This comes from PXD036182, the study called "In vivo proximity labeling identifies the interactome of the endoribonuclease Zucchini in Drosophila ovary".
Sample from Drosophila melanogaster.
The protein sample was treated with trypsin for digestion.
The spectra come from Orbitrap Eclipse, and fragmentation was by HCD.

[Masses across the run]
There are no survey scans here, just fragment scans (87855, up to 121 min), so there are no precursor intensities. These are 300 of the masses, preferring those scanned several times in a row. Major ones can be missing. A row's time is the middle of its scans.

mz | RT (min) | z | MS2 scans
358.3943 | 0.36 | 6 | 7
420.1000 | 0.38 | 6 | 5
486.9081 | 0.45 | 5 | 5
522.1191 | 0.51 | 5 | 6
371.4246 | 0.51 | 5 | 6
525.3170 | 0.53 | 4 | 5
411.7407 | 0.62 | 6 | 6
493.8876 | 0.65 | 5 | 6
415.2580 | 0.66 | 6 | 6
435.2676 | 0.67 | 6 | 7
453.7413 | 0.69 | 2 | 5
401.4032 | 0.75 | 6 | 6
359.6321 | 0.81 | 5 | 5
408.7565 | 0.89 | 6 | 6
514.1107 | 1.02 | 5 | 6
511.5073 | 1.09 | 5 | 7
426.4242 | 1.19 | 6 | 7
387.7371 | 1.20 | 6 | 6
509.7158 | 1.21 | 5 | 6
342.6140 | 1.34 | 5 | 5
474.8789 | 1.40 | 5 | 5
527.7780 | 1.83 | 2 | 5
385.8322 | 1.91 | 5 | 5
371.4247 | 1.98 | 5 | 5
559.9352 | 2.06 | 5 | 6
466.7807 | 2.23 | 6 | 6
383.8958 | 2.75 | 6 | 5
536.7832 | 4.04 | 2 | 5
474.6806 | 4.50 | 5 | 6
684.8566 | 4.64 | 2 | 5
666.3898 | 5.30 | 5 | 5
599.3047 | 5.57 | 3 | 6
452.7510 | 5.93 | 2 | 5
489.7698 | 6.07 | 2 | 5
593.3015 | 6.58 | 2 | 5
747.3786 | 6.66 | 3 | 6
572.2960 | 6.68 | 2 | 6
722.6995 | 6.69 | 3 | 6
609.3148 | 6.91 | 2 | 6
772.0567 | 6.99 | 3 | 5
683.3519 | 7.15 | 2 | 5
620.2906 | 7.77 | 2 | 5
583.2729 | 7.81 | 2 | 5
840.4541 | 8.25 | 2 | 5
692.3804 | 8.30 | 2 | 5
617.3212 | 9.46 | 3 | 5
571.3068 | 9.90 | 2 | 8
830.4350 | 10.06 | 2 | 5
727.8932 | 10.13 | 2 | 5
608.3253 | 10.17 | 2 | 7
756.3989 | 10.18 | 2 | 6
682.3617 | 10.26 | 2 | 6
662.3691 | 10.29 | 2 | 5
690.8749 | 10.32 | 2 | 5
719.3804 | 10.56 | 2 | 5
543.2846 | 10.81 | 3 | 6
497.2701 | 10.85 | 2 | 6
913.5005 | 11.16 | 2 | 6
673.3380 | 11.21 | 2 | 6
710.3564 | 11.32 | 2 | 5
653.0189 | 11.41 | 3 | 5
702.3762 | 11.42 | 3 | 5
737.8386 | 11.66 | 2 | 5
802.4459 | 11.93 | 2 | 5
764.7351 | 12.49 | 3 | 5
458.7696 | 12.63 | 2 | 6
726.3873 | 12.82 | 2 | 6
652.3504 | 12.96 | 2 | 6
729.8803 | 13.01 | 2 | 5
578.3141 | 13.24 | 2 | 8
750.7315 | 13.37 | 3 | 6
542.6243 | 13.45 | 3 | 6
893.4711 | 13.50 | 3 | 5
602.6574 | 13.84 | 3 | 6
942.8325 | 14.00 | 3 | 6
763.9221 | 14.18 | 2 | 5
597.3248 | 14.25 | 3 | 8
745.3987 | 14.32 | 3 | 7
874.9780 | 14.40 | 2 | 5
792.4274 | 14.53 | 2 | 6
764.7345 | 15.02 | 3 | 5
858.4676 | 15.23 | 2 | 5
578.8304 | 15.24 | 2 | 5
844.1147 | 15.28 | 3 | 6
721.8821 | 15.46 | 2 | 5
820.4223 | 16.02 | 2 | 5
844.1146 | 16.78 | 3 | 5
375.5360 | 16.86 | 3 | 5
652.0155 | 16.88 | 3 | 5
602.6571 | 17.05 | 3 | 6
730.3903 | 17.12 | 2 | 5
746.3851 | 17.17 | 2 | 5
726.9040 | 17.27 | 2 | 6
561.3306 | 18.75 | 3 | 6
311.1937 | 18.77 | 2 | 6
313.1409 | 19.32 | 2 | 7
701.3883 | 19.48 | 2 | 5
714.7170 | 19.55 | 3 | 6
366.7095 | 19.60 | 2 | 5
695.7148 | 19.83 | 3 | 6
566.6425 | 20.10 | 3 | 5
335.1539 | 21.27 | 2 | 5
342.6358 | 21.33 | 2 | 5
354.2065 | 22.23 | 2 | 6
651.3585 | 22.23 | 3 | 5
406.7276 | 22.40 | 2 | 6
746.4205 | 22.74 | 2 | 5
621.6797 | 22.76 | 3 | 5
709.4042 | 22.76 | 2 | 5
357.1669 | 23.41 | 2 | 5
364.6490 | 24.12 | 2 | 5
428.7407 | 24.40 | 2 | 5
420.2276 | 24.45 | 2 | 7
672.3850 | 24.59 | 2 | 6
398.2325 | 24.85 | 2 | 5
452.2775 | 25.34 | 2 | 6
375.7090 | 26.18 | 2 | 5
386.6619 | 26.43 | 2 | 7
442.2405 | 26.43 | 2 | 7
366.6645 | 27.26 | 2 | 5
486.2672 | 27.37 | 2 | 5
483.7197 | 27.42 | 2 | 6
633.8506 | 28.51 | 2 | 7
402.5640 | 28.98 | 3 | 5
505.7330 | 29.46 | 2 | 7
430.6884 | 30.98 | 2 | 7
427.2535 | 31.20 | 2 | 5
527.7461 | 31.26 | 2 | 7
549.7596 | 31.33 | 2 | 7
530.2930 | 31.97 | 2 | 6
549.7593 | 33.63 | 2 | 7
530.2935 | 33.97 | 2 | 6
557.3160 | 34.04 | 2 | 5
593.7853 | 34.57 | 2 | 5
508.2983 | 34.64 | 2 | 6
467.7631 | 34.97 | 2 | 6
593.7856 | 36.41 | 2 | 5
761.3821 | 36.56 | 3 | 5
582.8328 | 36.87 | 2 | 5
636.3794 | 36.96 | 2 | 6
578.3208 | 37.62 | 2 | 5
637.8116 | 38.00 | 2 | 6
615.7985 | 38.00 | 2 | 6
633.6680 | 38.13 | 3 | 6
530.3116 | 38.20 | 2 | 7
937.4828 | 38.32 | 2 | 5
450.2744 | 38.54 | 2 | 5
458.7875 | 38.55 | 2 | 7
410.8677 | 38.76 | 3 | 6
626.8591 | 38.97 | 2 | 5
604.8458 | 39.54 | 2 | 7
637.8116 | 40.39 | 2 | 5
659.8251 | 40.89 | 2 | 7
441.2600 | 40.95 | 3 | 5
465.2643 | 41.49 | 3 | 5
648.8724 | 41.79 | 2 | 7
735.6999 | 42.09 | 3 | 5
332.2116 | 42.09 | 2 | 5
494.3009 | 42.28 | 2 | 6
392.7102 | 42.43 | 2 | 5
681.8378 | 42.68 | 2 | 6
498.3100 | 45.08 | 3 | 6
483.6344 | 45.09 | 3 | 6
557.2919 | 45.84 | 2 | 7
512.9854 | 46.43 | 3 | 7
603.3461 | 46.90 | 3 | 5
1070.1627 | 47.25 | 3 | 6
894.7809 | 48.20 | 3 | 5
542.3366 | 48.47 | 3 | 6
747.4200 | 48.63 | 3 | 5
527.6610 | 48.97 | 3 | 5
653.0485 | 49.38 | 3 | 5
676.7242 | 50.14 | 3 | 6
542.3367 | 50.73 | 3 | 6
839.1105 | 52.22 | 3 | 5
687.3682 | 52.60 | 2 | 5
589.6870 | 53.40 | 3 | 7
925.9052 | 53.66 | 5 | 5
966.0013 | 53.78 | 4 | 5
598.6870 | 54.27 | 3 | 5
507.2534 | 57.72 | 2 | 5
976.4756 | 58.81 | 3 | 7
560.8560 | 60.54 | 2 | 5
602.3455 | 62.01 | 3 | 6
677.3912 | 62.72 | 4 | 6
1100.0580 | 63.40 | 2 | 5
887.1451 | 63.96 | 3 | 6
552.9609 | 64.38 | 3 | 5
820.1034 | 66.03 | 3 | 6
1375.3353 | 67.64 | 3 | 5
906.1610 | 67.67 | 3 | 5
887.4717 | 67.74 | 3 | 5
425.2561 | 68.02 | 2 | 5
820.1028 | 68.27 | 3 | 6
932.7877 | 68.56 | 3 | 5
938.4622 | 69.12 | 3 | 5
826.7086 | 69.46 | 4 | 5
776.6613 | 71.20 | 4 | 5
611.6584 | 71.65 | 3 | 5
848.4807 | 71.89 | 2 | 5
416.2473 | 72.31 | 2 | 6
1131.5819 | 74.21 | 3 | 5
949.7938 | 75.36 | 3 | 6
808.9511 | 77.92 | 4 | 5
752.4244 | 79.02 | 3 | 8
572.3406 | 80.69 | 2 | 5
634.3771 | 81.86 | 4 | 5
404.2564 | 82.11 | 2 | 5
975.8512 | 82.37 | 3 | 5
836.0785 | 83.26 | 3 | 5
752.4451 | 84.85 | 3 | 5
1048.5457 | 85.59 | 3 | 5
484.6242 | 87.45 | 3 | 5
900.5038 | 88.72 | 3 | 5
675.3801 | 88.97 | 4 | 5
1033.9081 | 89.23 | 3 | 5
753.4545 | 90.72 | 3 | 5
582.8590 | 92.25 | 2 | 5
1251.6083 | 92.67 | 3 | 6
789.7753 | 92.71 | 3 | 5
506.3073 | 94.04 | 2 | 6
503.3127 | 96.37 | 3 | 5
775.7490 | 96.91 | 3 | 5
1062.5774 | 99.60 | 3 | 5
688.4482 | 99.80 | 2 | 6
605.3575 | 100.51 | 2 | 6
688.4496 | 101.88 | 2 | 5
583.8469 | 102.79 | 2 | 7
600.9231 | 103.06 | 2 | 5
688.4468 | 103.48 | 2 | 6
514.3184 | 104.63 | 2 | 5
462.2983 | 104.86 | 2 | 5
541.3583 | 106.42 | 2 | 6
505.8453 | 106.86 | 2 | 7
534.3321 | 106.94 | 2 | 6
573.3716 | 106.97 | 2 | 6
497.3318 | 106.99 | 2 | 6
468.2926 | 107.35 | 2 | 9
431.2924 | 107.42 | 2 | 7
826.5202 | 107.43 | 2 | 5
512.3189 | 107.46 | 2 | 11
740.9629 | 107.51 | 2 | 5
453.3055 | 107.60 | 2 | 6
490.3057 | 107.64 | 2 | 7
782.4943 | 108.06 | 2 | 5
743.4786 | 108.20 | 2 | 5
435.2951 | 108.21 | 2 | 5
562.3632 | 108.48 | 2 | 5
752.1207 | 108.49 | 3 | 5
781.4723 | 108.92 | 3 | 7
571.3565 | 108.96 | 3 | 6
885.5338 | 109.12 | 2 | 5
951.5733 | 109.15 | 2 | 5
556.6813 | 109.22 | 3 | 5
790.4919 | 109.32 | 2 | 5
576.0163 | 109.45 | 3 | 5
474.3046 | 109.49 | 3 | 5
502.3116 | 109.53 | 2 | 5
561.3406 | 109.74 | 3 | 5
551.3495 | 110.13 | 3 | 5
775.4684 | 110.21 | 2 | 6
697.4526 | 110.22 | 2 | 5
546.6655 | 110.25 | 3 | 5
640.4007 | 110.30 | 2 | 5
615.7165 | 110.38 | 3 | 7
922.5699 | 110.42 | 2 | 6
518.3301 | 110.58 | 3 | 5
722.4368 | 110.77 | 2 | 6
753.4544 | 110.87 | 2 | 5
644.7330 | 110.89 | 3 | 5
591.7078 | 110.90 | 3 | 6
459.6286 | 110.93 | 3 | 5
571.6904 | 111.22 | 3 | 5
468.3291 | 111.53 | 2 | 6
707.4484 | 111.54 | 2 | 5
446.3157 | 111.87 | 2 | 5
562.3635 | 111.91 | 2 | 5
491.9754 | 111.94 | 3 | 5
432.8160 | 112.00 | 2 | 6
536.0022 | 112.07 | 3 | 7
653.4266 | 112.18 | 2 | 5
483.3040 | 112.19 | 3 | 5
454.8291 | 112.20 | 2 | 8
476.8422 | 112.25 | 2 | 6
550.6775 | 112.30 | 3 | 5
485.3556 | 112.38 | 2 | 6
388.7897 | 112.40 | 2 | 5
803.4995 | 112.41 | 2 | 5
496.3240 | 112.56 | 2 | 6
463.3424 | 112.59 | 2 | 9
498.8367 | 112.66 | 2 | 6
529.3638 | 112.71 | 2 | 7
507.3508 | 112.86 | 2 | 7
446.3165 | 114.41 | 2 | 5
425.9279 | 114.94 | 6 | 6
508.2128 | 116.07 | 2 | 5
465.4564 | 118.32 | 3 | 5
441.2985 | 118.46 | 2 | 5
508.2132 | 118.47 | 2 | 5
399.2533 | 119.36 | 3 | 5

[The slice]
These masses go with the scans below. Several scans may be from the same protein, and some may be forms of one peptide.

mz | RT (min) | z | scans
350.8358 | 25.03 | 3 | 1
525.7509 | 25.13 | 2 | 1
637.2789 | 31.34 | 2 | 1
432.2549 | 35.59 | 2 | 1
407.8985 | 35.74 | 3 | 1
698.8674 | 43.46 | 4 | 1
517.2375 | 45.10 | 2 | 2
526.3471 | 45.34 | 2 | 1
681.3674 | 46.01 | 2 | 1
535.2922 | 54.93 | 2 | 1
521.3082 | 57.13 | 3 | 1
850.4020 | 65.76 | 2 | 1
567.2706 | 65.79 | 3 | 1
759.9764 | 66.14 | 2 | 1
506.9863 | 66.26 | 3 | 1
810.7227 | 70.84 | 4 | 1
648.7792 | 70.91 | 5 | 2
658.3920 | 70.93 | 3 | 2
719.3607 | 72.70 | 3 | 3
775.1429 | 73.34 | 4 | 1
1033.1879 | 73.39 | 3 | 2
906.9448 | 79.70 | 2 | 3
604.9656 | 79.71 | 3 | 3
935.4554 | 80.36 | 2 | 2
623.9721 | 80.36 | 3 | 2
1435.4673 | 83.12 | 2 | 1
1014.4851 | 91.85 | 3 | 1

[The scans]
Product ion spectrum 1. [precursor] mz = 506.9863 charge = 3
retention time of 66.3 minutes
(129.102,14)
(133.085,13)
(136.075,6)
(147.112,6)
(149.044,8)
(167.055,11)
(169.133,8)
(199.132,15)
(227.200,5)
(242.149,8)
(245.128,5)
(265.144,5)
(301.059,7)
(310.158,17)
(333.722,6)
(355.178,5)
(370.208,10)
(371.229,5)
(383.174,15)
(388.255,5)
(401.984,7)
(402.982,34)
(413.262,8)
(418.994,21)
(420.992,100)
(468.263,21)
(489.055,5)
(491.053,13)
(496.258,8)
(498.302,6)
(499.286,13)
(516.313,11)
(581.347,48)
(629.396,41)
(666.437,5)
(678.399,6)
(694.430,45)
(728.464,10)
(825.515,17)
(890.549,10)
Peaks accounted for:
- 147.11: y1
- 388.26: y3
- 516.31: y4
- 629.40: y5
- 728.46: y6
- 825.52: y7
- 413.26: y7++
- 468.26: b2
- 581.35: b3
- 694.43: b4
- 890.55: b6
- 129.10: y1-H2O
- 371.23: y3-NH3
- 498.30: y4-H2O
- 499.29: y4-NH3
- 666.44: a4
- 242.15: int LQ
- 370.21: int LQQ
- 678.40: int K(bio)ILP
Hits:
1. LK(bio)ILPVLQQLK (prob. 85%)

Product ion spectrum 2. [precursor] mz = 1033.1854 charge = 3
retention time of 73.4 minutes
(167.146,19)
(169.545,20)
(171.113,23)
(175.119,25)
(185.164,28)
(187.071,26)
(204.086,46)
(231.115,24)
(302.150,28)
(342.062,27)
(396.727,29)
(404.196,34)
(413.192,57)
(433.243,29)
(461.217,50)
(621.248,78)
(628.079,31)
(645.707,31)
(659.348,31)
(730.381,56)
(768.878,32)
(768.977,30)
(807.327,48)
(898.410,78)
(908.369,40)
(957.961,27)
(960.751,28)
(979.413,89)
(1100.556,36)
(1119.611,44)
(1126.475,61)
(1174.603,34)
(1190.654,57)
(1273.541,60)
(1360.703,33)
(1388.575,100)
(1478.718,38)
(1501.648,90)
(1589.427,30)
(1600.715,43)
Peaks accounted for:
- 404.20: y3
- 461.22: y4
- 231.12: y4++
- 621.25: y5
- 807.33: y6
- 908.37: y7
- 979.41: y8
- 1126.48: y9
- 1273.54: y10
- 1388.58: y11
- 1501.65: y12
- 1600.72: y13
- 187.07: b2
- 1100.56: b11
Hits:
1. ADLDGQLTKASGKLVVLDFFATWC(cam)GPC(cam)K (prob. 90%)

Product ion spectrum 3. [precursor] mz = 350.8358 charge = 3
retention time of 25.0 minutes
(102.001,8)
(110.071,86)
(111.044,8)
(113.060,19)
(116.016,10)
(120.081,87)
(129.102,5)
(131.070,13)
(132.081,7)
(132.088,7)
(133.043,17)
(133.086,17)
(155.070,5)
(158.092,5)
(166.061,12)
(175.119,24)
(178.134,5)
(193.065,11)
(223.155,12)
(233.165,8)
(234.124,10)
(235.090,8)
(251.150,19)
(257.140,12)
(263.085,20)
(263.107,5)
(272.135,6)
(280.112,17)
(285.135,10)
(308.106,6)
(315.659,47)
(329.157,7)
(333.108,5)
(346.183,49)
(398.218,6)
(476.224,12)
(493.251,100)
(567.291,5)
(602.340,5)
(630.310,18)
Peaks accounted for:
- 175.12: y1
- 346.18: y3
- 493.25: y4
- 630.31: y5
- 315.66: y5++
- 308.11: b2
- 158.09: y1-NH3
- 272.14: y2-NH3
- 329.16: y3-NH3
- 476.22: y4-NH3
- 133.04: a1
- 280.11: a2
- 223.16: int LH-CO
- 251.15: int LH
- 257.14: int HF-CO
- 285.14: int HF
- 398.22: int FLH
- 110.07: immonium H
- 120.08: immonium F
Hits:
1. C(cam)FLHFGNR (prob. 99%)

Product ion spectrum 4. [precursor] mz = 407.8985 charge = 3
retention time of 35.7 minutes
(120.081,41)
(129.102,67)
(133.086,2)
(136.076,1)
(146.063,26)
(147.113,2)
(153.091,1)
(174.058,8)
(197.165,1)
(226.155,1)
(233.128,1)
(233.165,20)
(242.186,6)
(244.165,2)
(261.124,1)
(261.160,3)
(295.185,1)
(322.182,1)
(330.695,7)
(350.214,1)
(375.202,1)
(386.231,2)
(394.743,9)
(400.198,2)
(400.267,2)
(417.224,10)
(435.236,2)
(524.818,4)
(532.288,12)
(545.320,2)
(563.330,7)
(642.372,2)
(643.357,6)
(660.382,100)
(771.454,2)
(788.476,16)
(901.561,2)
Peaks accounted for:
- 147.11: y1
- 244.17: y2
- 400.27: y3
- 563.33: y4
- 660.38: y5
- 330.70: y5++
- 788.48: y6
- 394.74: y6++
- 901.56: y7
- 524.82: y8++
- 350.21: y8+++
- 174.06: b1
- 129.10: y1-H2O
- 226.16: y2-H2O
- 545.32: y4-H2O
- 643.36: y5-NH3
- 322.18: y5-NH3++
- 771.45: y6-NH3
- 386.23: y6-NH3++
- 146.06: a1
- 233.13: int PY-CO
- 233.17: int FL-CO
- 242.19: int LK
- 261.12: int PY
- 261.16: int FL
- 417.22: int PYR
- 120.08: immonium F
- 136.08: immonium Y
Hits:
1. (ac)-MFLKPYRPK (prob. 99%)

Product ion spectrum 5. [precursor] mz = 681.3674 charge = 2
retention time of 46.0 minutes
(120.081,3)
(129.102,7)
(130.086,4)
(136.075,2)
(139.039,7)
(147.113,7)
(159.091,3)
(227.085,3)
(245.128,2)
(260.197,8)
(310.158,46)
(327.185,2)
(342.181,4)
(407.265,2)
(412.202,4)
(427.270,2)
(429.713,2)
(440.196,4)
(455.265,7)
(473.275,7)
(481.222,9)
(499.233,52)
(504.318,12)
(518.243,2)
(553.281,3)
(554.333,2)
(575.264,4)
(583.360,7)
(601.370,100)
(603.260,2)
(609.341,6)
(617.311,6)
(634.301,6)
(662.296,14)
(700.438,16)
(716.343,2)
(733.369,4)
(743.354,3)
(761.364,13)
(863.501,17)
Peaks accounted for:
- 147.11: y1
- 260.20: y2
- 407.27: y3
- 504.32: y4
- 601.37: y5
- 700.44: y6
- 863.50: y7
- 609.34: y8++
- 499.23: b3
- 662.30: b4
- 761.36: b5
- 429.71: b6++
- 129.10: y1-H2O
- 130.09: y1-NH3
- 481.22: b3-H2O
- 743.35: b5-H2O
- 634.30: a4
- 733.37: a5
- 245.13: int PF
- 342.18: int PPF
- 412.20: int GK(bio)
- 455.27: int PPFL
- 518.24: int K(bio)Y
- 575.26: int GK(bio)Y
- 617.31: int K(bio)YV
- 120.08: immonium F
- 136.08: immonium Y
Hits:
1. SGK(bio)YVPPFLK (prob. 90%)

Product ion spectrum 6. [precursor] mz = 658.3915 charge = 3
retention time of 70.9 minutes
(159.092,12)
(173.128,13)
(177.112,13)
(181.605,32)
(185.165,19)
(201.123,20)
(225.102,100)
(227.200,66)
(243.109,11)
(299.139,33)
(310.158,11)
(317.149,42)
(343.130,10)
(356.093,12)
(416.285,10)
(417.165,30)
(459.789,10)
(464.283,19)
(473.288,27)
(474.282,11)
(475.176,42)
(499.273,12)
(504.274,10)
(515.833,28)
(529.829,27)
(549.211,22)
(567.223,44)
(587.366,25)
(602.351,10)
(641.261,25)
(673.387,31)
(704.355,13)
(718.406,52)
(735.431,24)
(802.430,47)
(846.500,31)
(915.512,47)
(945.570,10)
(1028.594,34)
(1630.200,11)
Peaks accounted for:
- 416.29: y4
- 602.35: y6
- 673.39: y7
- 802.43: y8
- 915.51: y9
- 1028.59: y10
- 474.28: b4
- 587.37: b5
- 718.41: b6
- 846.50: b7
- 945.57: b8
- 473.29: b8++
- 529.83: b9++
- 464.28: b8-H2O++
Hits:
1. ARFVIMKVLLEAGEGLVK (prob. 99%)

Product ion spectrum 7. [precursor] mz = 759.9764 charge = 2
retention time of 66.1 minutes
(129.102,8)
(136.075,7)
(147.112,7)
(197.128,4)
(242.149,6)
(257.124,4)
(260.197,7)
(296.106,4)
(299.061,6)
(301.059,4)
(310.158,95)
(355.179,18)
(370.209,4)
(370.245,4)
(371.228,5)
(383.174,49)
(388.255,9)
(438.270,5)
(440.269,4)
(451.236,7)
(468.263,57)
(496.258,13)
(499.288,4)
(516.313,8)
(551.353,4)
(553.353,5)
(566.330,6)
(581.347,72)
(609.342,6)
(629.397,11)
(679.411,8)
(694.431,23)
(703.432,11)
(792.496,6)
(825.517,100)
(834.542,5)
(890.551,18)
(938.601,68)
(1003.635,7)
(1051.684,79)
The same neutral mass as scan 1, at another charge and at about the same time. The peaks in common include that scan's b3, b4, b6, y1, y3, y4, y5 and y7.
Peaks accounted for:
- 147.11: y1
- 260.20: y2
- 388.26: y3
- 516.31: y4
- 629.40: y5
- 825.52: y7
- 938.60: y8
- 1051.68: y9
- 703.43: y10++
- 468.26: b2
- 581.35: b3
- 694.43: b4
- 890.55: b6
- 1003.64: b7
- 129.10: y1-H2O
- 370.25: y3-H2O
- 371.23: y3-NH3
- 499.29: y4-NH3
- 451.24: b2-NH3
- 440.27: a2
- 553.35: a3
- 197.13: int PV
- 242.15: int LQ
- 257.12: int QQ
- 370.21: int LQQ
- 438.27: int PVLQ
- 566.33: int PVLQQ
- 679.41: int PVLQQL
Hits:
1. LK(bio)ILPVLQQLK (prob. 90%)

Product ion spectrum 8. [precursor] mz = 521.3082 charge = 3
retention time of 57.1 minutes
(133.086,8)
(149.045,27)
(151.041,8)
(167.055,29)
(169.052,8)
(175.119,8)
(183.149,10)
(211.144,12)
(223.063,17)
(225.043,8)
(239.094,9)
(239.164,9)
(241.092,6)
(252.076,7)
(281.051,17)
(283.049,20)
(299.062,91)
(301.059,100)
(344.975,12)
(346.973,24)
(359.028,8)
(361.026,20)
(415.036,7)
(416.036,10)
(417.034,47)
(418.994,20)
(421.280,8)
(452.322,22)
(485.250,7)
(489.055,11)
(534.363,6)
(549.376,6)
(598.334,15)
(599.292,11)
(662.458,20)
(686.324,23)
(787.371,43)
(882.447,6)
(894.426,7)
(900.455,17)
Peaks accounted for:
- 175.12: y1
- 485.25: y3
- 599.29: y4
- 686.32: y5
- 787.37: y6
- 900.46: y7
- 452.32: b4
- 549.38: b5
- 662.46: b6
- 882.45: y7-H2O
- 421.28: int LPLP
- 534.36: int PLPLL
Hits:
1. KLPLPLLTSNFYR (prob. 99%)

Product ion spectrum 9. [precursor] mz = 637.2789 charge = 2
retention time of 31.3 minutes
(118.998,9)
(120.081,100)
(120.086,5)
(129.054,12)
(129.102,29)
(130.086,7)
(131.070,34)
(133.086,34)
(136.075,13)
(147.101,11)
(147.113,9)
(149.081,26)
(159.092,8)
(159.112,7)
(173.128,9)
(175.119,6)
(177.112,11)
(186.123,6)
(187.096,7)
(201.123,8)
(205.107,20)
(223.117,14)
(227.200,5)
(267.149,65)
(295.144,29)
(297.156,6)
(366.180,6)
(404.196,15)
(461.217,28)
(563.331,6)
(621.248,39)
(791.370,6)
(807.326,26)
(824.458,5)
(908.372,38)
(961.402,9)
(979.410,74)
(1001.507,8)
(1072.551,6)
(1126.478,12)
Compared with scan 2, the neutral mass is about 1823.99 Da lighter. The peaks in common include that scan's y3, y4, y5, y6, y7, y8 and y9.
Peaks accounted for:
- 147.11: y1
- 404.20: y3
- 461.22: y4
- 621.25: y5
- 807.33: y6
- 908.37: y7
- 979.41: y8
- 1126.48: y9
- 295.14: b2
- 366.18: b3
- 129.10: y1-H2O
- 130.09: y1-NH3
- 961.40: y8-H2O
- 267.15: a2
- 120.08: immonium F
- 159.09: immonium W
Hits:
1. FFATWC(cam)GPC(cam)K (prob. 99%)

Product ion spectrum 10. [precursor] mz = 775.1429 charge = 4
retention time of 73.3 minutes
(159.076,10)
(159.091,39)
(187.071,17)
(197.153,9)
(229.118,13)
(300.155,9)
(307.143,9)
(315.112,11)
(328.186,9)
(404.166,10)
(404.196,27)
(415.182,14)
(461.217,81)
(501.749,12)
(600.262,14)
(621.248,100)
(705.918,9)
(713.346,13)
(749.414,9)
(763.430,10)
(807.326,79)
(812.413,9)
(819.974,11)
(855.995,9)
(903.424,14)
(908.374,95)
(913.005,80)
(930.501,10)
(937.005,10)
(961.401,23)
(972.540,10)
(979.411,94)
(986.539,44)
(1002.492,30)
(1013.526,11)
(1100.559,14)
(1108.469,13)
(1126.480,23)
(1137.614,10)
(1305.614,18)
The same neutral mass as scan 2, in a different charge state and at about the same time. Recurring here: that scan's b11, y3, y4, y5, y6, y7, y8 and y9.
Peaks accounted for:
- 307.14: y2
- 404.20: y3
- 461.22: y4
- 621.25: y5
- 807.33: y6
- 404.17: y6++
- 908.37: y7
- 979.41: y8
- 1126.48: y9
- 187.07: b2
- 300.16: b3
- 415.18: b4
- 600.26: b6
- 713.35: b7
- 1013.53: b10
- 1100.56: b11
- 749.41: b15++
- 913.01: b18++
- 986.54: b19++
- 961.40: y8-H2O
- 1108.47: y9-H2O
- 159.08: a2
- 229.12: int DL
- 315.11: int C(cam)GP
- 328.19: int VLD
- 159.09: immonium W
Hits:
1. ADLDGQLTKASGKLVVLDFFATWC(cam)GPC(cam)K (prob. 99%)

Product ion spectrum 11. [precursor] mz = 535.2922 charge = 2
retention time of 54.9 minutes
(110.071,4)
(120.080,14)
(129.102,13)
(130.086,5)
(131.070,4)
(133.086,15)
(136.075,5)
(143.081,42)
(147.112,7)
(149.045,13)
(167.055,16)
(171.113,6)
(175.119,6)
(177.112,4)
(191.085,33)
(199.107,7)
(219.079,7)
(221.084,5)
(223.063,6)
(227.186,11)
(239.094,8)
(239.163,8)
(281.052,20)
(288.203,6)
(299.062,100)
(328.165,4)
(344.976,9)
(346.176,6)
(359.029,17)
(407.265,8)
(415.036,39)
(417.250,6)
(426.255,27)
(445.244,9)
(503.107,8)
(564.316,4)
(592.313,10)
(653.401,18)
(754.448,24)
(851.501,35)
Peaks accounted for:
- 147.11: y1
- 407.27: y3
- 653.40: y5
- 754.45: y6
- 851.50: y7
- 426.26: y7++
- 219.08: b2
- 129.10: y1-H2O
- 130.09: y1-NH3
- 417.25: y7-H2O++
- 191.09: a2
- 328.17: int PTF-H2O
- 346.18: int PTF
- 445.24: int PTFV
- 592.31: int PTFVF
- 120.08: immonium F
Hits:
1. SMPTFVFLK (prob. 98%)

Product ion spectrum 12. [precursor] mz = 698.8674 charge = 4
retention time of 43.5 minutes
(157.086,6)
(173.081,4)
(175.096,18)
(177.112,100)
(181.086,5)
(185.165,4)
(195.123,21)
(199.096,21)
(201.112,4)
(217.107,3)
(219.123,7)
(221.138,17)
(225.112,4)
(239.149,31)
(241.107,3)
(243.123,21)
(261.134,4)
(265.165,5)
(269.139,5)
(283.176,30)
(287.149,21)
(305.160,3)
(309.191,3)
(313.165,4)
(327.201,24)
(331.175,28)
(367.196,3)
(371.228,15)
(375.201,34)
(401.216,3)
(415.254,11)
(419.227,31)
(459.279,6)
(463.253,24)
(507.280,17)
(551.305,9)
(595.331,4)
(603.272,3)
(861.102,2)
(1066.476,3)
Peaks accounted for:
- 401.22: y3
- 201.11: y3++
- 603.27: y5
- 1066.48: y10
- 185.17: a2
Hits:
1. IVPNLSEKQFETIVKASAAYSDEPR (prob. 60%)

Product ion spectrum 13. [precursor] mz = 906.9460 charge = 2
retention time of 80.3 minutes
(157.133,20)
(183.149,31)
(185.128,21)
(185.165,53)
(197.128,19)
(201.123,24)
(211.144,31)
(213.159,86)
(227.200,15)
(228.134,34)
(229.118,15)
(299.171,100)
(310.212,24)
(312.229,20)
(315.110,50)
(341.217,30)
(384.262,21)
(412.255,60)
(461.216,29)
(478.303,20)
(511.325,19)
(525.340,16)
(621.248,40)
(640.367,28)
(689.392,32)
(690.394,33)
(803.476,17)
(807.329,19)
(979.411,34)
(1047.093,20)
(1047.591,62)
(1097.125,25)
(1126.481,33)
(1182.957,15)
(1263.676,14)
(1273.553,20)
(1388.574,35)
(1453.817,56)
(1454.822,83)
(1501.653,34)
Compared with scan 9, this peptide measures about 539.33 Da heavier. Shared peaks include scan 9's y4, y5, y6, y8 and y9.
Peaks accounted for:
- 461.22: y4
- 621.25: y5
- 807.33: y6
- 979.41: y8
- 1126.48: y9
- 1273.55: y10
- 1388.57: y11
- 1501.65: y12
- 213.16: b2
- 312.23: b3
- 185.17: a2
- 315.11: int C(cam)GP
Hits:
1. LVVLDFFATWC(cam)GPC(cam)K (prob. 99%)
Probable second peptide in the scan: ALNLIVPIVSDKPAIMLELHAAFLK (3+, m/z 906.20): b2 185.13, b3 299.17, b4 412.26, y4 478.30, b5 525.34, y13 1453.82

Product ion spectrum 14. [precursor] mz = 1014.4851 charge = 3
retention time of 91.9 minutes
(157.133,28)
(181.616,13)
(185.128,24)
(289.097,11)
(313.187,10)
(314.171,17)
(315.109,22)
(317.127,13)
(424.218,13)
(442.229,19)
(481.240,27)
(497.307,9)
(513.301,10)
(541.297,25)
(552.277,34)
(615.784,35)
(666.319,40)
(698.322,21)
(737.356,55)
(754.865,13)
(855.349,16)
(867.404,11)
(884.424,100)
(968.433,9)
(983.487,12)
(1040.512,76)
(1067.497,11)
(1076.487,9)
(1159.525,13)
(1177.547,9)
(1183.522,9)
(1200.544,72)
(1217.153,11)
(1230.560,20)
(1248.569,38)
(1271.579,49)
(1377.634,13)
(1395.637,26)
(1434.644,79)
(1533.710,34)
Peaks accounted for:
- 424.22: y3
- 481.24: y4
- 552.28: y5
- 666.32: y6
- 737.36: y7
- 884.42: y8
- 983.49: y9
- 1040.51: y10
- 1200.54: y11
- 1271.58: y12
- 1434.64: y13
- 1533.71: y14
- 185.13: b2
- 314.17: b3
- 442.23: b5
- 541.30: b6
- 1076.49: b11
- 1248.57: b13
- 1395.64: b14
- 867.40: y8-NH3
- 1183.52: y11-NH3
- 1159.53: b12-H2O
- 1230.56: b13-H2O
- 1377.63: b14-H2O
- 157.13: a2
- 513.30: a6
- 289.10: int AC(cam)G
- 317.13: int C(cam)GV
Hits:
1. ALEAGVSADDFTAFLVYAC(cam)GVFANAGNYK (prob. 99%)

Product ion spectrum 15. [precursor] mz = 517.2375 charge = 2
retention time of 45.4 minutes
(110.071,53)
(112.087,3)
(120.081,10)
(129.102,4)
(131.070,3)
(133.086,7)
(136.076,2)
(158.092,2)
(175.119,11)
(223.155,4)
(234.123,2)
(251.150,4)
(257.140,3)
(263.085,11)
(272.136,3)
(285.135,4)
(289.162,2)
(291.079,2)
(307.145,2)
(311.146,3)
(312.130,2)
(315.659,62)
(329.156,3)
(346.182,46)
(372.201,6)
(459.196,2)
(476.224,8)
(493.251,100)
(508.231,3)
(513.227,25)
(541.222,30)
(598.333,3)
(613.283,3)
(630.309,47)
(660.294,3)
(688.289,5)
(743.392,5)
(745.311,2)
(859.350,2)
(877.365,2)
Compared with scan 3, this peptide measures about 17.03 Da lighter. Recurring here: scan 3's y1, y3, y4, y5 and y5++. Shifted by that mass: scan 3's b2 to 291.08.
Peaks accounted for:
- 175.12: y1
- 289.16: y2
- 346.18: y3
- 493.25: y4
- 630.31: y5
- 315.66: y5++
- 743.39: y6
- 372.20: y6++
- 291.08: b2
- 541.22: b4
- 688.29: b5
- 745.31: b6
- 859.35: b7
- 158.09: y1-NH3
- 272.14: y2-NH3
- 329.16: y3-NH3
- 476.22: y4-NH3
- 613.28: y5-NH3
- 307.15: y5-NH3++
- 263.09: a2
- 513.23: a4
- 660.29: a5
- 508.23: prec-H2O++
- 223.16: int LH-CO
- 251.15: int LH
- 257.14: int HF-CO
- 285.14: int HF
- 110.07: immonium H
- 112.09: immonium R-NH3
- 120.08: immonium F
Hits:
1. C(pyrocam)FLHFGNR (prob. 75%)

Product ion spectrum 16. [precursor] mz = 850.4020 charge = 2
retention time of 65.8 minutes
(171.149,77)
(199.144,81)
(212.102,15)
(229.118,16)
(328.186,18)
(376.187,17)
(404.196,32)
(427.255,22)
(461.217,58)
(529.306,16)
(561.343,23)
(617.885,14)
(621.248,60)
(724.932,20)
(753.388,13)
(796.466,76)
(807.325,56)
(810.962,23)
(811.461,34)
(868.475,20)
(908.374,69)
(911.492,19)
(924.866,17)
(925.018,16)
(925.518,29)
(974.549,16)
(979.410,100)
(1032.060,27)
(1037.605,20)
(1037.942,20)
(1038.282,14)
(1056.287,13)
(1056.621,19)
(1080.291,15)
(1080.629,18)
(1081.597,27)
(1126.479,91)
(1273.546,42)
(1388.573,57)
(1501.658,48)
Relative to scan 13, this peptide measures about 113.09 Da lighter. Shared peaks include scan 13's y4, y5, y6, y8, y9, y10, y11 and y12. Moved by the same mass: scan 13's b3 to 199.14 (b2 here).
Peaks accounted for:
- 404.20: y3
- 461.22: y4
- 621.25: y5
- 807.33: y6
- 908.37: y7
- 979.41: y8
- 1126.48: y9
- 1273.55: y10
- 1388.57: y11
- 1501.66: y12
- 199.14: b2
- 427.26: b4
- 171.15: a2
- 229.12: int LD
- 328.19: int VLD
- 376.19: int LDF
Hits:
1. VVLDFFATWC(cam)GPC(cam)K (prob. 99%)

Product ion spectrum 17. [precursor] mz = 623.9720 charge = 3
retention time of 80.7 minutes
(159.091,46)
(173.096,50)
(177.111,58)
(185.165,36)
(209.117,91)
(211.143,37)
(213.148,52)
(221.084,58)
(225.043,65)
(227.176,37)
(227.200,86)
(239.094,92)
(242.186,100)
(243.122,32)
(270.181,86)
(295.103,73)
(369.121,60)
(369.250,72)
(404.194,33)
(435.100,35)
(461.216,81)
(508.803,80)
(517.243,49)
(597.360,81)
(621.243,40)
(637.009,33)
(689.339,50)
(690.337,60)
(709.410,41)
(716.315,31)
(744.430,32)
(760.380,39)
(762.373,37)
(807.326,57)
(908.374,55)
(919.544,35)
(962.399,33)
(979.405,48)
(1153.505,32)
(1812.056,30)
Against scan 13, this peptide measures about 57.02 Da heavier. Shared peaks include scan 13's y4, y5, y6 and y8. Moved by the same mass: that scan's b2 to 270.18, b3 to 369.25.
Peaks accounted for:
- 404.19: y3
- 461.22: y4
- 621.24: y5
- 807.33: y6
- 908.37: y7
- 979.41: y8
- 270.18: b2
- 369.25: b3
- 597.36: b5
- 744.43: b6
- 962.40: y8-NH3
- 242.19: a2
- 159.09: immonium W
Hits:
1. (cam)-LVVLDFFATWC(cam)GPC(cam)K (prob. 70%)

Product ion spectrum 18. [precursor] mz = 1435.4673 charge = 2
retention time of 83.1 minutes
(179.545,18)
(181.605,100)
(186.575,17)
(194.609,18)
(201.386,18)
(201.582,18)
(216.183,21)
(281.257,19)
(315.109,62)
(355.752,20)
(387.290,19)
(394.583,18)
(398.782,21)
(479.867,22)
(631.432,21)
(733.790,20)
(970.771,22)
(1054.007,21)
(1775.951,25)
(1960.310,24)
Peaks accounted for: no assignments
Hits: no reliable match

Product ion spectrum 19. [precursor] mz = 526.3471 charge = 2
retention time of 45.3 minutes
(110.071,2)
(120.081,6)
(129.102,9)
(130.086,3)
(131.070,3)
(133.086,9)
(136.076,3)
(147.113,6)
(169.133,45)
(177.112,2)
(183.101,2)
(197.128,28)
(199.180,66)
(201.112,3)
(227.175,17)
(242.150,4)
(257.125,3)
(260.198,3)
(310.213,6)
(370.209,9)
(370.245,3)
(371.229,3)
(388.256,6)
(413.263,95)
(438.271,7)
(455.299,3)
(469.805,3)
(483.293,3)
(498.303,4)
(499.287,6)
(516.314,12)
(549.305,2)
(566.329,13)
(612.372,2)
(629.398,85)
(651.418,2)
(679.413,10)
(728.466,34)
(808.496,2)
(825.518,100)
Relative to scan 1, this peptide measures about 467.26 Da lighter. Recurring here: that scan's y1, y3, y4, y5, y6, y7 and y7++. Moved by the same mass: that scan's b4 to 227.18 (b2 here).
Peaks accounted for:
- 147.11: y1
- 260.20: y2
- 388.26: y3
- 516.31: y4
- 629.40: y5
- 728.47: y6
- 825.52: y7
- 413.26: y7++
- 469.81: y8++
- 227.18: b2
- 129.10: y1-H2O
- 130.09: y1-NH3
- 370.25: y3-H2O
- 371.23: y3-NH3
- 498.30: y4-H2O
- 499.29: y4-NH3
- 612.37: y5-NH3
- 808.50: y7-NH3
- 199.18: a2
- 169.13: int PV-CO
- 197.13: int PV
- 242.15: int LQ
- 257.13: int QQ
- 310.21: int LPV
- 370.21: int LQQ
- 438.27: int PVLQ
- 483.29: int LQQL
- 566.33: int PVLQQ
- 679.41: int PVLQQL
Hits:
1. ILPVLQQLK (prob. 99%)

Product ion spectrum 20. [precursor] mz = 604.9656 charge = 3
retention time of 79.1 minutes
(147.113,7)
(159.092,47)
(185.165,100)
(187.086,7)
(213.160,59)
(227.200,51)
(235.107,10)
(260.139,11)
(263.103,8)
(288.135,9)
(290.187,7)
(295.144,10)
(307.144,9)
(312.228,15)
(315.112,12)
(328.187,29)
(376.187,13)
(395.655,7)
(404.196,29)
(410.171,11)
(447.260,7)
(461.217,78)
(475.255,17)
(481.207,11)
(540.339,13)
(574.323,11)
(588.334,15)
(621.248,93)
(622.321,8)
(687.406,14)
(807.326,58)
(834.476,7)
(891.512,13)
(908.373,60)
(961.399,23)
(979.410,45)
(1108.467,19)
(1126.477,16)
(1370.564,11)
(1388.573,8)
The same neutral mass as scan 13, in a different charge state. The peaks in common include that scan's b2, b3, y4, y5, y6, y8, y9 and y11.
Peaks accounted for:
- 147.11: y1
- 307.14: y2
- 404.20: y3
- 461.22: y4
- 621.25: y5
- 807.33: y6
- 908.37: y7
- 979.41: y8
- 1126.48: y9
- 1388.57: y11
- 213.16: b2
- 312.23: b3
- 540.34: b5
- 687.41: b6
- 834.48: b7
- 395.66: y6-NH3++
- 961.40: y8-H2O
- 481.21: y8-H2O++
- 1108.47: y9-H2O
- 1370.56: y11-H2O
- 185.17: a2
- 235.11: int DF-CO
- 260.14: int TW-CO
- 263.10: int DF
- 288.14: int TW
- 295.14: int FF
- 315.11: int C(cam)GP
- 328.19: int VLD
- 376.19: int LDF
- 410.17: int DFF
- 475.26: int VLDF
- 159.09: immonium W
Hits:
1. LVVLDFFATWC(cam)GPC(cam)K (prob. 99%)

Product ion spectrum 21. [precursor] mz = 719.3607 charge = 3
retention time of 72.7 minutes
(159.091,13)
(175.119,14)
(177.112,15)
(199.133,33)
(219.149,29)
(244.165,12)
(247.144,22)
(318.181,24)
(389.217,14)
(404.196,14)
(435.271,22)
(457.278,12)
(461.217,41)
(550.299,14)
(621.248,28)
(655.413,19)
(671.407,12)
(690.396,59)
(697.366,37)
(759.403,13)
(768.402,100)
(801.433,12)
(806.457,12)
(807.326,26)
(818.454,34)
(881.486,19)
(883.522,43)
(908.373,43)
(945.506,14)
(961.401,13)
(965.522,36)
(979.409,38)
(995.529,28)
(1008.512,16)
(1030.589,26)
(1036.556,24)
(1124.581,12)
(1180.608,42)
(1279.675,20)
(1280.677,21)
Relative to scan 13, this peptide measures about 343.18 Da heavier. The peaks in common include scan 13's y4, y5, y6 and y8. Moved by the same mass: scan 13's b3 to 655.41 (b7 here).
Peaks accounted for:
- 404.20: y3
- 461.22: y4
- 621.25: y5
- 807.33: y6
- 908.37: y7
- 979.41: y8
- 457.28: b5
- 655.41: b7
- 883.52: b9
- 1030.59: b10
- 961.40: y8-H2O
- 759.40: b14-H2O++
- 159.09: immonium W
Hits:
1. ASGKLVVLDFFATWC(cam)GPC(cam)K (prob. 99%)
Probable second peptide in the scan: AALLNQYYALAFQGTLIMR (3+, m/z 719.72): y1 175.12, y6 690.40, y7 818.45, y8 965.52, b9 1008.51, y9 1036.56

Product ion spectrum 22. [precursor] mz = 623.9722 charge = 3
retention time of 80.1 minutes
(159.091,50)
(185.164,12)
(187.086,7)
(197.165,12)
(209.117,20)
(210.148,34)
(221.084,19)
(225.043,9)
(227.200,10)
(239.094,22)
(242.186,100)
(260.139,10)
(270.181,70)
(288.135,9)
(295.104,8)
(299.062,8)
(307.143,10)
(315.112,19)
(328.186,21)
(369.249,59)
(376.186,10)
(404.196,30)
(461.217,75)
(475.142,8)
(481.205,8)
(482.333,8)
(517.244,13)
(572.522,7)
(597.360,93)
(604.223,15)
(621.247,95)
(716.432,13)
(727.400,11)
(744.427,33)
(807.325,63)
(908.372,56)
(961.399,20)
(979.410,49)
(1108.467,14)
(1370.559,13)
Against scan 13, the neutral mass is about 57.02 Da heavier. The peaks in common include scan 13's y4, y5, y6 and y8. Moved by the same mass: scan 13's b2 to 270.18, b3 to 369.25.
Peaks accounted for:
- 307.14: y2
- 404.20: y3
- 461.22: y4
- 621.25: y5
- 807.33: y6
- 908.37: y7
- 979.41: y8
- 270.18: b2
- 369.25: b3
- 482.33: b4
- 597.36: b5
- 744.43: b6
- 604.22: y5-NH3
- 961.40: y8-H2O
- 481.21: y8-H2O++
- 1108.47: y9-H2O
- 1370.56: y11-H2O
- 242.19: a2
- 716.43: a6
- 260.14: int TW-CO
- 288.14: int TW
- 315.11: int C(cam)GP
- 328.19: int VLD
- 376.19: int LDF
- 475.14: int C(cam)GPC(cam)
- 159.09: immonium W
Hits:
1. (cam)-LVVLDFFATWC(cam)GPC(cam)K (prob. 75%)

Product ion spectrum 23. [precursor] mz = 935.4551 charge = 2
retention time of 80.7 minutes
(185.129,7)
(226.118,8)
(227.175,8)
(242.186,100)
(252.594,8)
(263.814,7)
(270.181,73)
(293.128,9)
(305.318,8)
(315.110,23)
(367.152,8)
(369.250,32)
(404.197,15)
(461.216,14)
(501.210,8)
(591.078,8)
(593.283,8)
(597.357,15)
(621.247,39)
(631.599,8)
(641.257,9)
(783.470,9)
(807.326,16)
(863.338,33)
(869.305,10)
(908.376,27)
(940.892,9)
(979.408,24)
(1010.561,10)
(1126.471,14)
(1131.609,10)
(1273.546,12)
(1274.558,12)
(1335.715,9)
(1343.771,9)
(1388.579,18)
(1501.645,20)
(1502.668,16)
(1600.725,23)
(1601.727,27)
Compared with scan 13, this peptide measures about 57.02 Da heavier. The peaks in common include that scan's y4, y5, y6, y8, y9, y10, y11 and y12. Moved by the same mass: that scan's b2 to 270.18, b3 to 369.25.
Peaks accounted for:
- 404.20: y3
- 461.22: y4
- 621.25: y5
- 807.33: y6
- 908.38: y7
- 979.41: y8
- 1126.47: y9
- 1273.55: y10
- 1388.58: y11
- 1501.65: y12
- 1600.73: y13
- 270.18: b2
- 369.25: b3
- 597.36: b5
- 242.19: a2
- 315.11: int C(cam)GP
- 1274.56: y10 M+1
- 1601.73: y13 M+1
Hits:
1. (cam)-LVVLDFFATWC(cam)GPC(cam)K (prob. 70%)

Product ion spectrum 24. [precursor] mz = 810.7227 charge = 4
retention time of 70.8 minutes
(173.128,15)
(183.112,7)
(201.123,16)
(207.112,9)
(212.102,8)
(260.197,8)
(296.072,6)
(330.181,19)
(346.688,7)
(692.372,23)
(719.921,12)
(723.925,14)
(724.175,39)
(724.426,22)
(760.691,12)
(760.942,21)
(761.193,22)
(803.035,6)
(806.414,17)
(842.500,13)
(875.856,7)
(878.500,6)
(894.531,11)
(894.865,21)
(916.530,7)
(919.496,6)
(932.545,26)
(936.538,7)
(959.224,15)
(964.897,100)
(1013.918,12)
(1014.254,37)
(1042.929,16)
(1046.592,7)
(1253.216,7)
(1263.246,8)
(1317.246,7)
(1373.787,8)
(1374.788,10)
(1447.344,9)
Peaks accounted for:
- 260.20: y2
- 803.04: y13++
- 1263.25: y20++
- 842.50: y20+++
- 894.53: y22+++
- 932.55: y23+++
- 964.90: y24+++
- 723.93: y24++++
- 1013.92: y25+++
- 760.69: y25++++
- 1042.93: y26+++
- 201.12: b2
- 183.11: b2-H2O
- 330.18: b3-H2O
- 173.13: a2
- 212.10: int PN
- 724.18: y24++++ M+1
- 724.43: y24++++ M+2
- 760.94: y25++++ M+1
- 761.19: y25++++ M+2
- 894.87: y22+++ M+1
- 1014.25: y25+++ M+1
Hits:
1. LSFPNGVYWELLSERRLKILPVLQQLK (prob. 90%)

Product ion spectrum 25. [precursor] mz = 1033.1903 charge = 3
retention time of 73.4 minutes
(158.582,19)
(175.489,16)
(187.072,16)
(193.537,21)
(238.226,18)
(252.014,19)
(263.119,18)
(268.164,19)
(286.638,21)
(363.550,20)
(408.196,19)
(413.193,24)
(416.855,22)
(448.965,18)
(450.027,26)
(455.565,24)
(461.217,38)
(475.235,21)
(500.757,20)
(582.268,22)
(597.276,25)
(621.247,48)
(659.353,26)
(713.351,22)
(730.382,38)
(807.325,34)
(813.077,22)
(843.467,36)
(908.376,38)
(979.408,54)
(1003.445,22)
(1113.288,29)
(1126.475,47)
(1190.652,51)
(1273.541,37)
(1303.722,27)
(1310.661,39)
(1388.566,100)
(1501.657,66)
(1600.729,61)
Same neutral mass as scan 10, at another charge and at about the same time. Recurring here: scan 10's b2, b7, y4, y5, y6, y7, y8 and y9.
Peaks accounted for:
- 461.22: y4
- 621.25: y5
- 807.33: y6
- 908.38: y7
- 979.41: y8
- 1126.48: y9
- 1273.54: y10
- 1388.57: y11
- 1501.66: y12
- 1600.73: y13
- 187.07: b2
- 713.35: b7
- 1310.66: b24-NH3++
Hits:
1. ADLDGQLTKASGKLVVLDFFATWC(cam)GPC(cam)K (prob. 90%)

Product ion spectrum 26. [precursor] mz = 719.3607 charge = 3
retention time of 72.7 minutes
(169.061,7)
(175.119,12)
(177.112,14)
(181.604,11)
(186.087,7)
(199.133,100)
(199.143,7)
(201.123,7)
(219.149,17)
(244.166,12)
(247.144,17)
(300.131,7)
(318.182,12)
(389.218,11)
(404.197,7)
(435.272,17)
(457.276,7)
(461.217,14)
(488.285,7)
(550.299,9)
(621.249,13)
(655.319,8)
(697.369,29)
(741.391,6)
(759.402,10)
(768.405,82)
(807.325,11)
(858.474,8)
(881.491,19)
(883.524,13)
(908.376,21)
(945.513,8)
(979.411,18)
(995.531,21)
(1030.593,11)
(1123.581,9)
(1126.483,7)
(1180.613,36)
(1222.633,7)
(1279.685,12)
The same precursor as scan 21 and at about the same time. The peaks in common include scan 21's b9, b10, y3, y4, y5, y6, y7 and y8.
Peaks accounted for:
- 404.20: y3
- 461.22: y4
- 621.25: y5
- 807.33: y6
- 908.38: y7
- 979.41: y8
- 1126.48: y9
- 457.28: b5
- 883.52: b9
- 1030.59: b10
Hits:
1. ASGKLVVLDFFATWC(cam)GPC(cam)K (prob. 99%)

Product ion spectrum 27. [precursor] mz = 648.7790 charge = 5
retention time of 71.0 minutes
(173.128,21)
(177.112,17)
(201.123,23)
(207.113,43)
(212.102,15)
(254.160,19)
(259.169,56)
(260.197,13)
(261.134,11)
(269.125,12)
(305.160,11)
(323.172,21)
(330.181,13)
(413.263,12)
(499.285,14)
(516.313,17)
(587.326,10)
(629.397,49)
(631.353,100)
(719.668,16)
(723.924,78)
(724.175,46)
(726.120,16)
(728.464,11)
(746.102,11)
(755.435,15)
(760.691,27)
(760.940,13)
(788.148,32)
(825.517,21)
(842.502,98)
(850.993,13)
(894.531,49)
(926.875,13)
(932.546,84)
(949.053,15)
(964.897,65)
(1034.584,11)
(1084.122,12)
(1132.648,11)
Same neutral mass as scan 24, at another charge and at about the same time. Recurring here: scan 24's b2, y2, y20+++, y22+++, y23+++ and y24+++.
Peaks accounted for:
- 260.20: y2
- 516.31: y4
- 629.40: y5
- 728.46: y6
- 825.52: y7
- 413.26: y7++
- 726.12: y18+++
- 788.15: y19+++
- 842.50: y20+++
- 894.53: y22+++
- 932.55: y23+++
- 964.90: y24+++
- 201.12: b2
- 499.29: y4-NH3
- 330.18: b3-H2O
- 173.13: a2
- 212.10: int PN
- 269.13: int PNG
Hits:
1. LSFPNGVYWELLSERRLKILPVLQQLK (prob. 90%)

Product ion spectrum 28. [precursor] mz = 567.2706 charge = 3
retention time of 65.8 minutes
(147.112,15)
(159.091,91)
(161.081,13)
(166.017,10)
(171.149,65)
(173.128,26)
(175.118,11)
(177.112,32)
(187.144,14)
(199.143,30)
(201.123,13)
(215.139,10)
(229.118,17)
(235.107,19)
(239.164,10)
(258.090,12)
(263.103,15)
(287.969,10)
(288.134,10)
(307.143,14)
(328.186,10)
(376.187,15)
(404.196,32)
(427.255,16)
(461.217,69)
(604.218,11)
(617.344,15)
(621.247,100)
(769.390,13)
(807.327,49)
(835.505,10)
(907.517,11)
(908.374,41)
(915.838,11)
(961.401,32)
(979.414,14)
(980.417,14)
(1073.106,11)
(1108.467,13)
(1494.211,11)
The same neutral mass as scan 16, at another charge and at about the same time. The peaks in common include that scan's b2, b4, y3, y4, y5, y6, y7 and y8.
Peaks accounted for:
- 147.11: y1
- 307.14: y2
- 404.20: y3
- 461.22: y4
- 621.25: y5
- 807.33: y6
- 908.37: y7
- 979.41: y8
- 199.14: b2
- 427.26: b4
- 604.22: y5-NH3
- 961.40: y8-H2O
- 1108.47: y9-H2O
- 171.15: a2
- 201.12: int LD-CO
- 229.12: int LD
- 235.11: int DF-CO
- 258.09: int PC(cam)
- 263.10: int DF
- 288.13: int TW
- 328.19: int VLD
- 376.19: int LDF
- 159.09: immonium W
- 980.42: y8 M+1
Hits:
1. VVLDFFATWC(cam)GPC(cam)K (prob. 99%)

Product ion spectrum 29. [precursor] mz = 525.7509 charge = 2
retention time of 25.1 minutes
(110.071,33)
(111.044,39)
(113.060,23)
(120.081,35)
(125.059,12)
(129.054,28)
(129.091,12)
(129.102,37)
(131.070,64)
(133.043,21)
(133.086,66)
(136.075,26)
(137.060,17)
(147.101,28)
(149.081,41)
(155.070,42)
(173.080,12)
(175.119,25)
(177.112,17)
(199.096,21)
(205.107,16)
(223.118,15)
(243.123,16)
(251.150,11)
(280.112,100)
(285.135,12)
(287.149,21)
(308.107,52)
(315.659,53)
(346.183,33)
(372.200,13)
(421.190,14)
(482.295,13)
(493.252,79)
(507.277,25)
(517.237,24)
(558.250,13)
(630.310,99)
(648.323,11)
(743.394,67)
Same neutral mass as scan 3, in a different charge state and at about the same time. Shared peaks include scan 3's b2, y1, y3, y4, y5 and y5++.
Peaks accounted for:
- 175.12: y1
- 346.18: y3
- 493.25: y4
- 630.31: y5
- 315.66: y5++
- 743.39: y6
- 372.20: y6++
- 308.11: b2
- 421.19: b3
- 558.25: b4
- 133.04: a1
- 280.11: a2
- 517.24: prec-NH3++
- 251.15: int LH
- 285.14: int HF
- 110.07: immonium H
- 120.08: immonium F
Hits:
1. C(cam)FLHFGNR (prob. 99%)

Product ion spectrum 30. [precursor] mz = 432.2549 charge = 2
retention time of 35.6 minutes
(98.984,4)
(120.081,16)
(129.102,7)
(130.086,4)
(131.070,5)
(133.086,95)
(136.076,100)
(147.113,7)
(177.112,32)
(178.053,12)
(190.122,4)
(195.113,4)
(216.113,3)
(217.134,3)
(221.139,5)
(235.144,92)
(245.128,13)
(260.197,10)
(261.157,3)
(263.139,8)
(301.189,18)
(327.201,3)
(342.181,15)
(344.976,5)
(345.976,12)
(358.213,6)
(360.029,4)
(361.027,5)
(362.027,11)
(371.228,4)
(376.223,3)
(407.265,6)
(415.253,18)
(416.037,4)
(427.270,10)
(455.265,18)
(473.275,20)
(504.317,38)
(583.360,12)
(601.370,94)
Relative to scan 5, this peptide measures about 498.22 Da lighter. The peaks in common include that scan's y1, y2, y3, y4 and y5. Moved by the same mass: scan 5's b5 to 263.14 (b2 here).
Peaks accounted for:
- 147.11: y1
- 260.20: y2
- 407.27: y3
- 504.32: y4
- 601.37: y5
- 301.19: y5++
- 263.14: b2
- 129.10: y1-H2O
- 130.09: y1-NH3
- 245.13: b2-H2O
- 342.18: b3-H2O
- 235.14: a2
- 195.11: int PP
- 261.16: int FL
- 358.21: int PFL
- 455.27: int PPFL
- 120.08: immonium F
- 136.08: immonium Y
Hits:
1. YVPPFLK (prob. 99%)

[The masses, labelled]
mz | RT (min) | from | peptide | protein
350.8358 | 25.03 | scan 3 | C(cam)FLHFGNR | lost
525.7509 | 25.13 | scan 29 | C(cam)FLHFGNR | lost
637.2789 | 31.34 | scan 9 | FFATWC(cam)GPC(cam)K | Trx2
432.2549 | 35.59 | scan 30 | YVPPFLK | eIF3g1
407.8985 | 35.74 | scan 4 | (ac)-MFLKPYRPK | eIF2D
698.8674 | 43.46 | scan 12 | IVPNLSEKQFETIVKASAAYSDEPR (uncertain) | DppIII, if the peptide is right
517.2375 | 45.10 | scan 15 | C(pyrocam)FLHFGNR (uncertain) | lost, if the peptide is right
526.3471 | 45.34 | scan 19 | ILPVLQQLK | lost
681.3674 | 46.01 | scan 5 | SGK(bio)YVPPFLK | eIF3g1
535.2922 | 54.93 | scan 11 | SMPTFVFLK | Trx2 (or a close relative)
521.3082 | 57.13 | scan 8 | KLPLPLLTSNFYR | eIF2D
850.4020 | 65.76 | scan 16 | VVLDFFATWC(cam)GPC(cam)K | Trx2
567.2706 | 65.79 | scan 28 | VVLDFFATWC(cam)GPC(cam)K | Trx2
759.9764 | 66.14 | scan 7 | LK(bio)ILPVLQQLK | lost
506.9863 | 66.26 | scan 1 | LK(bio)ILPVLQQLK | lost
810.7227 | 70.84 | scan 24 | LSFPNGVYWELLSERRLKILPVLQQLK | lost
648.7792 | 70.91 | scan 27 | LSFPNGVYWELLSERRLKILPVLQQLK | lost
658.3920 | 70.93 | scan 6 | ARFVIMKVLLEAGEGLVK | DppIII
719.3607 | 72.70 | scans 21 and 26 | ASGKLVVLDFFATWC(cam)GPC(cam)K | Trx2
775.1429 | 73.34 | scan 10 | ADLDGQLTKASGKLVVLDFFATWC(cam)GPC(cam)K | Trx2
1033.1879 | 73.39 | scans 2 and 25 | ADLDGQLTKASGKLVVLDFFATWC(cam)GPC(cam)K | Trx2
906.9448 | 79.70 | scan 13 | LVVLDFFATWC(cam)GPC(cam)K | Trx2
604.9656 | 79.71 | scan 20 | LVVLDFFATWC(cam)GPC(cam)K | Trx2
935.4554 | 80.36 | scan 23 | (cam)-LVVLDFFATWC(cam)GPC(cam)K (uncertain) | Trx2, if the peptide is right
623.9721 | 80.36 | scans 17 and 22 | (cam)-LVVLDFFATWC(cam)GPC(cam)K (uncertain) | Trx2, if the peptide is right
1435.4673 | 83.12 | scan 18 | not assigned | -
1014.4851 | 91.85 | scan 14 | ALEAGVSADDFTAFLVYAC(cam)GVFANAGNYK | DppIII

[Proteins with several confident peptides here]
- Scans 1, 3, 7, 19, 24, 27 and 29: 4 peptides of LD30155p (lost, Q9VN21). These scans cover residues 242-268 and 422-429 of its 545 residues. Scan 15 may belong here too.
- Scans 2, 9, 10, 11, 13, 16, 20, 21, 25, 26 and 28: 6 peptides of Thioredoxin-2 (Trx2, Q9V429). These scans cover residues 9-36 and 74-82 of its 106 residues. 1 of the peptides could also come from a close relative. Scans 17, 22 and 23 may belong here too.
- Scans 4 and 8: 2 peptides of Ligatin (eIF2D, Q9GU72). These scans cover residues 1-9 and 278-290 of its 563 residues.
- Scans 5 and 30: 2 peptides of Eukaryotic translation initiation factor 3 subunit G-1 (eIF3g1, Q9W4X7). These scans cover residues 163-172 of its 269 residues.
- Scans 6 and 14: 2 peptides of Dipeptidyl peptidase 3 (DppIII, Q9VHR8). These scans cover residues 144-172 and 629-646 of its 786 residues. Scan 12 may belong here too.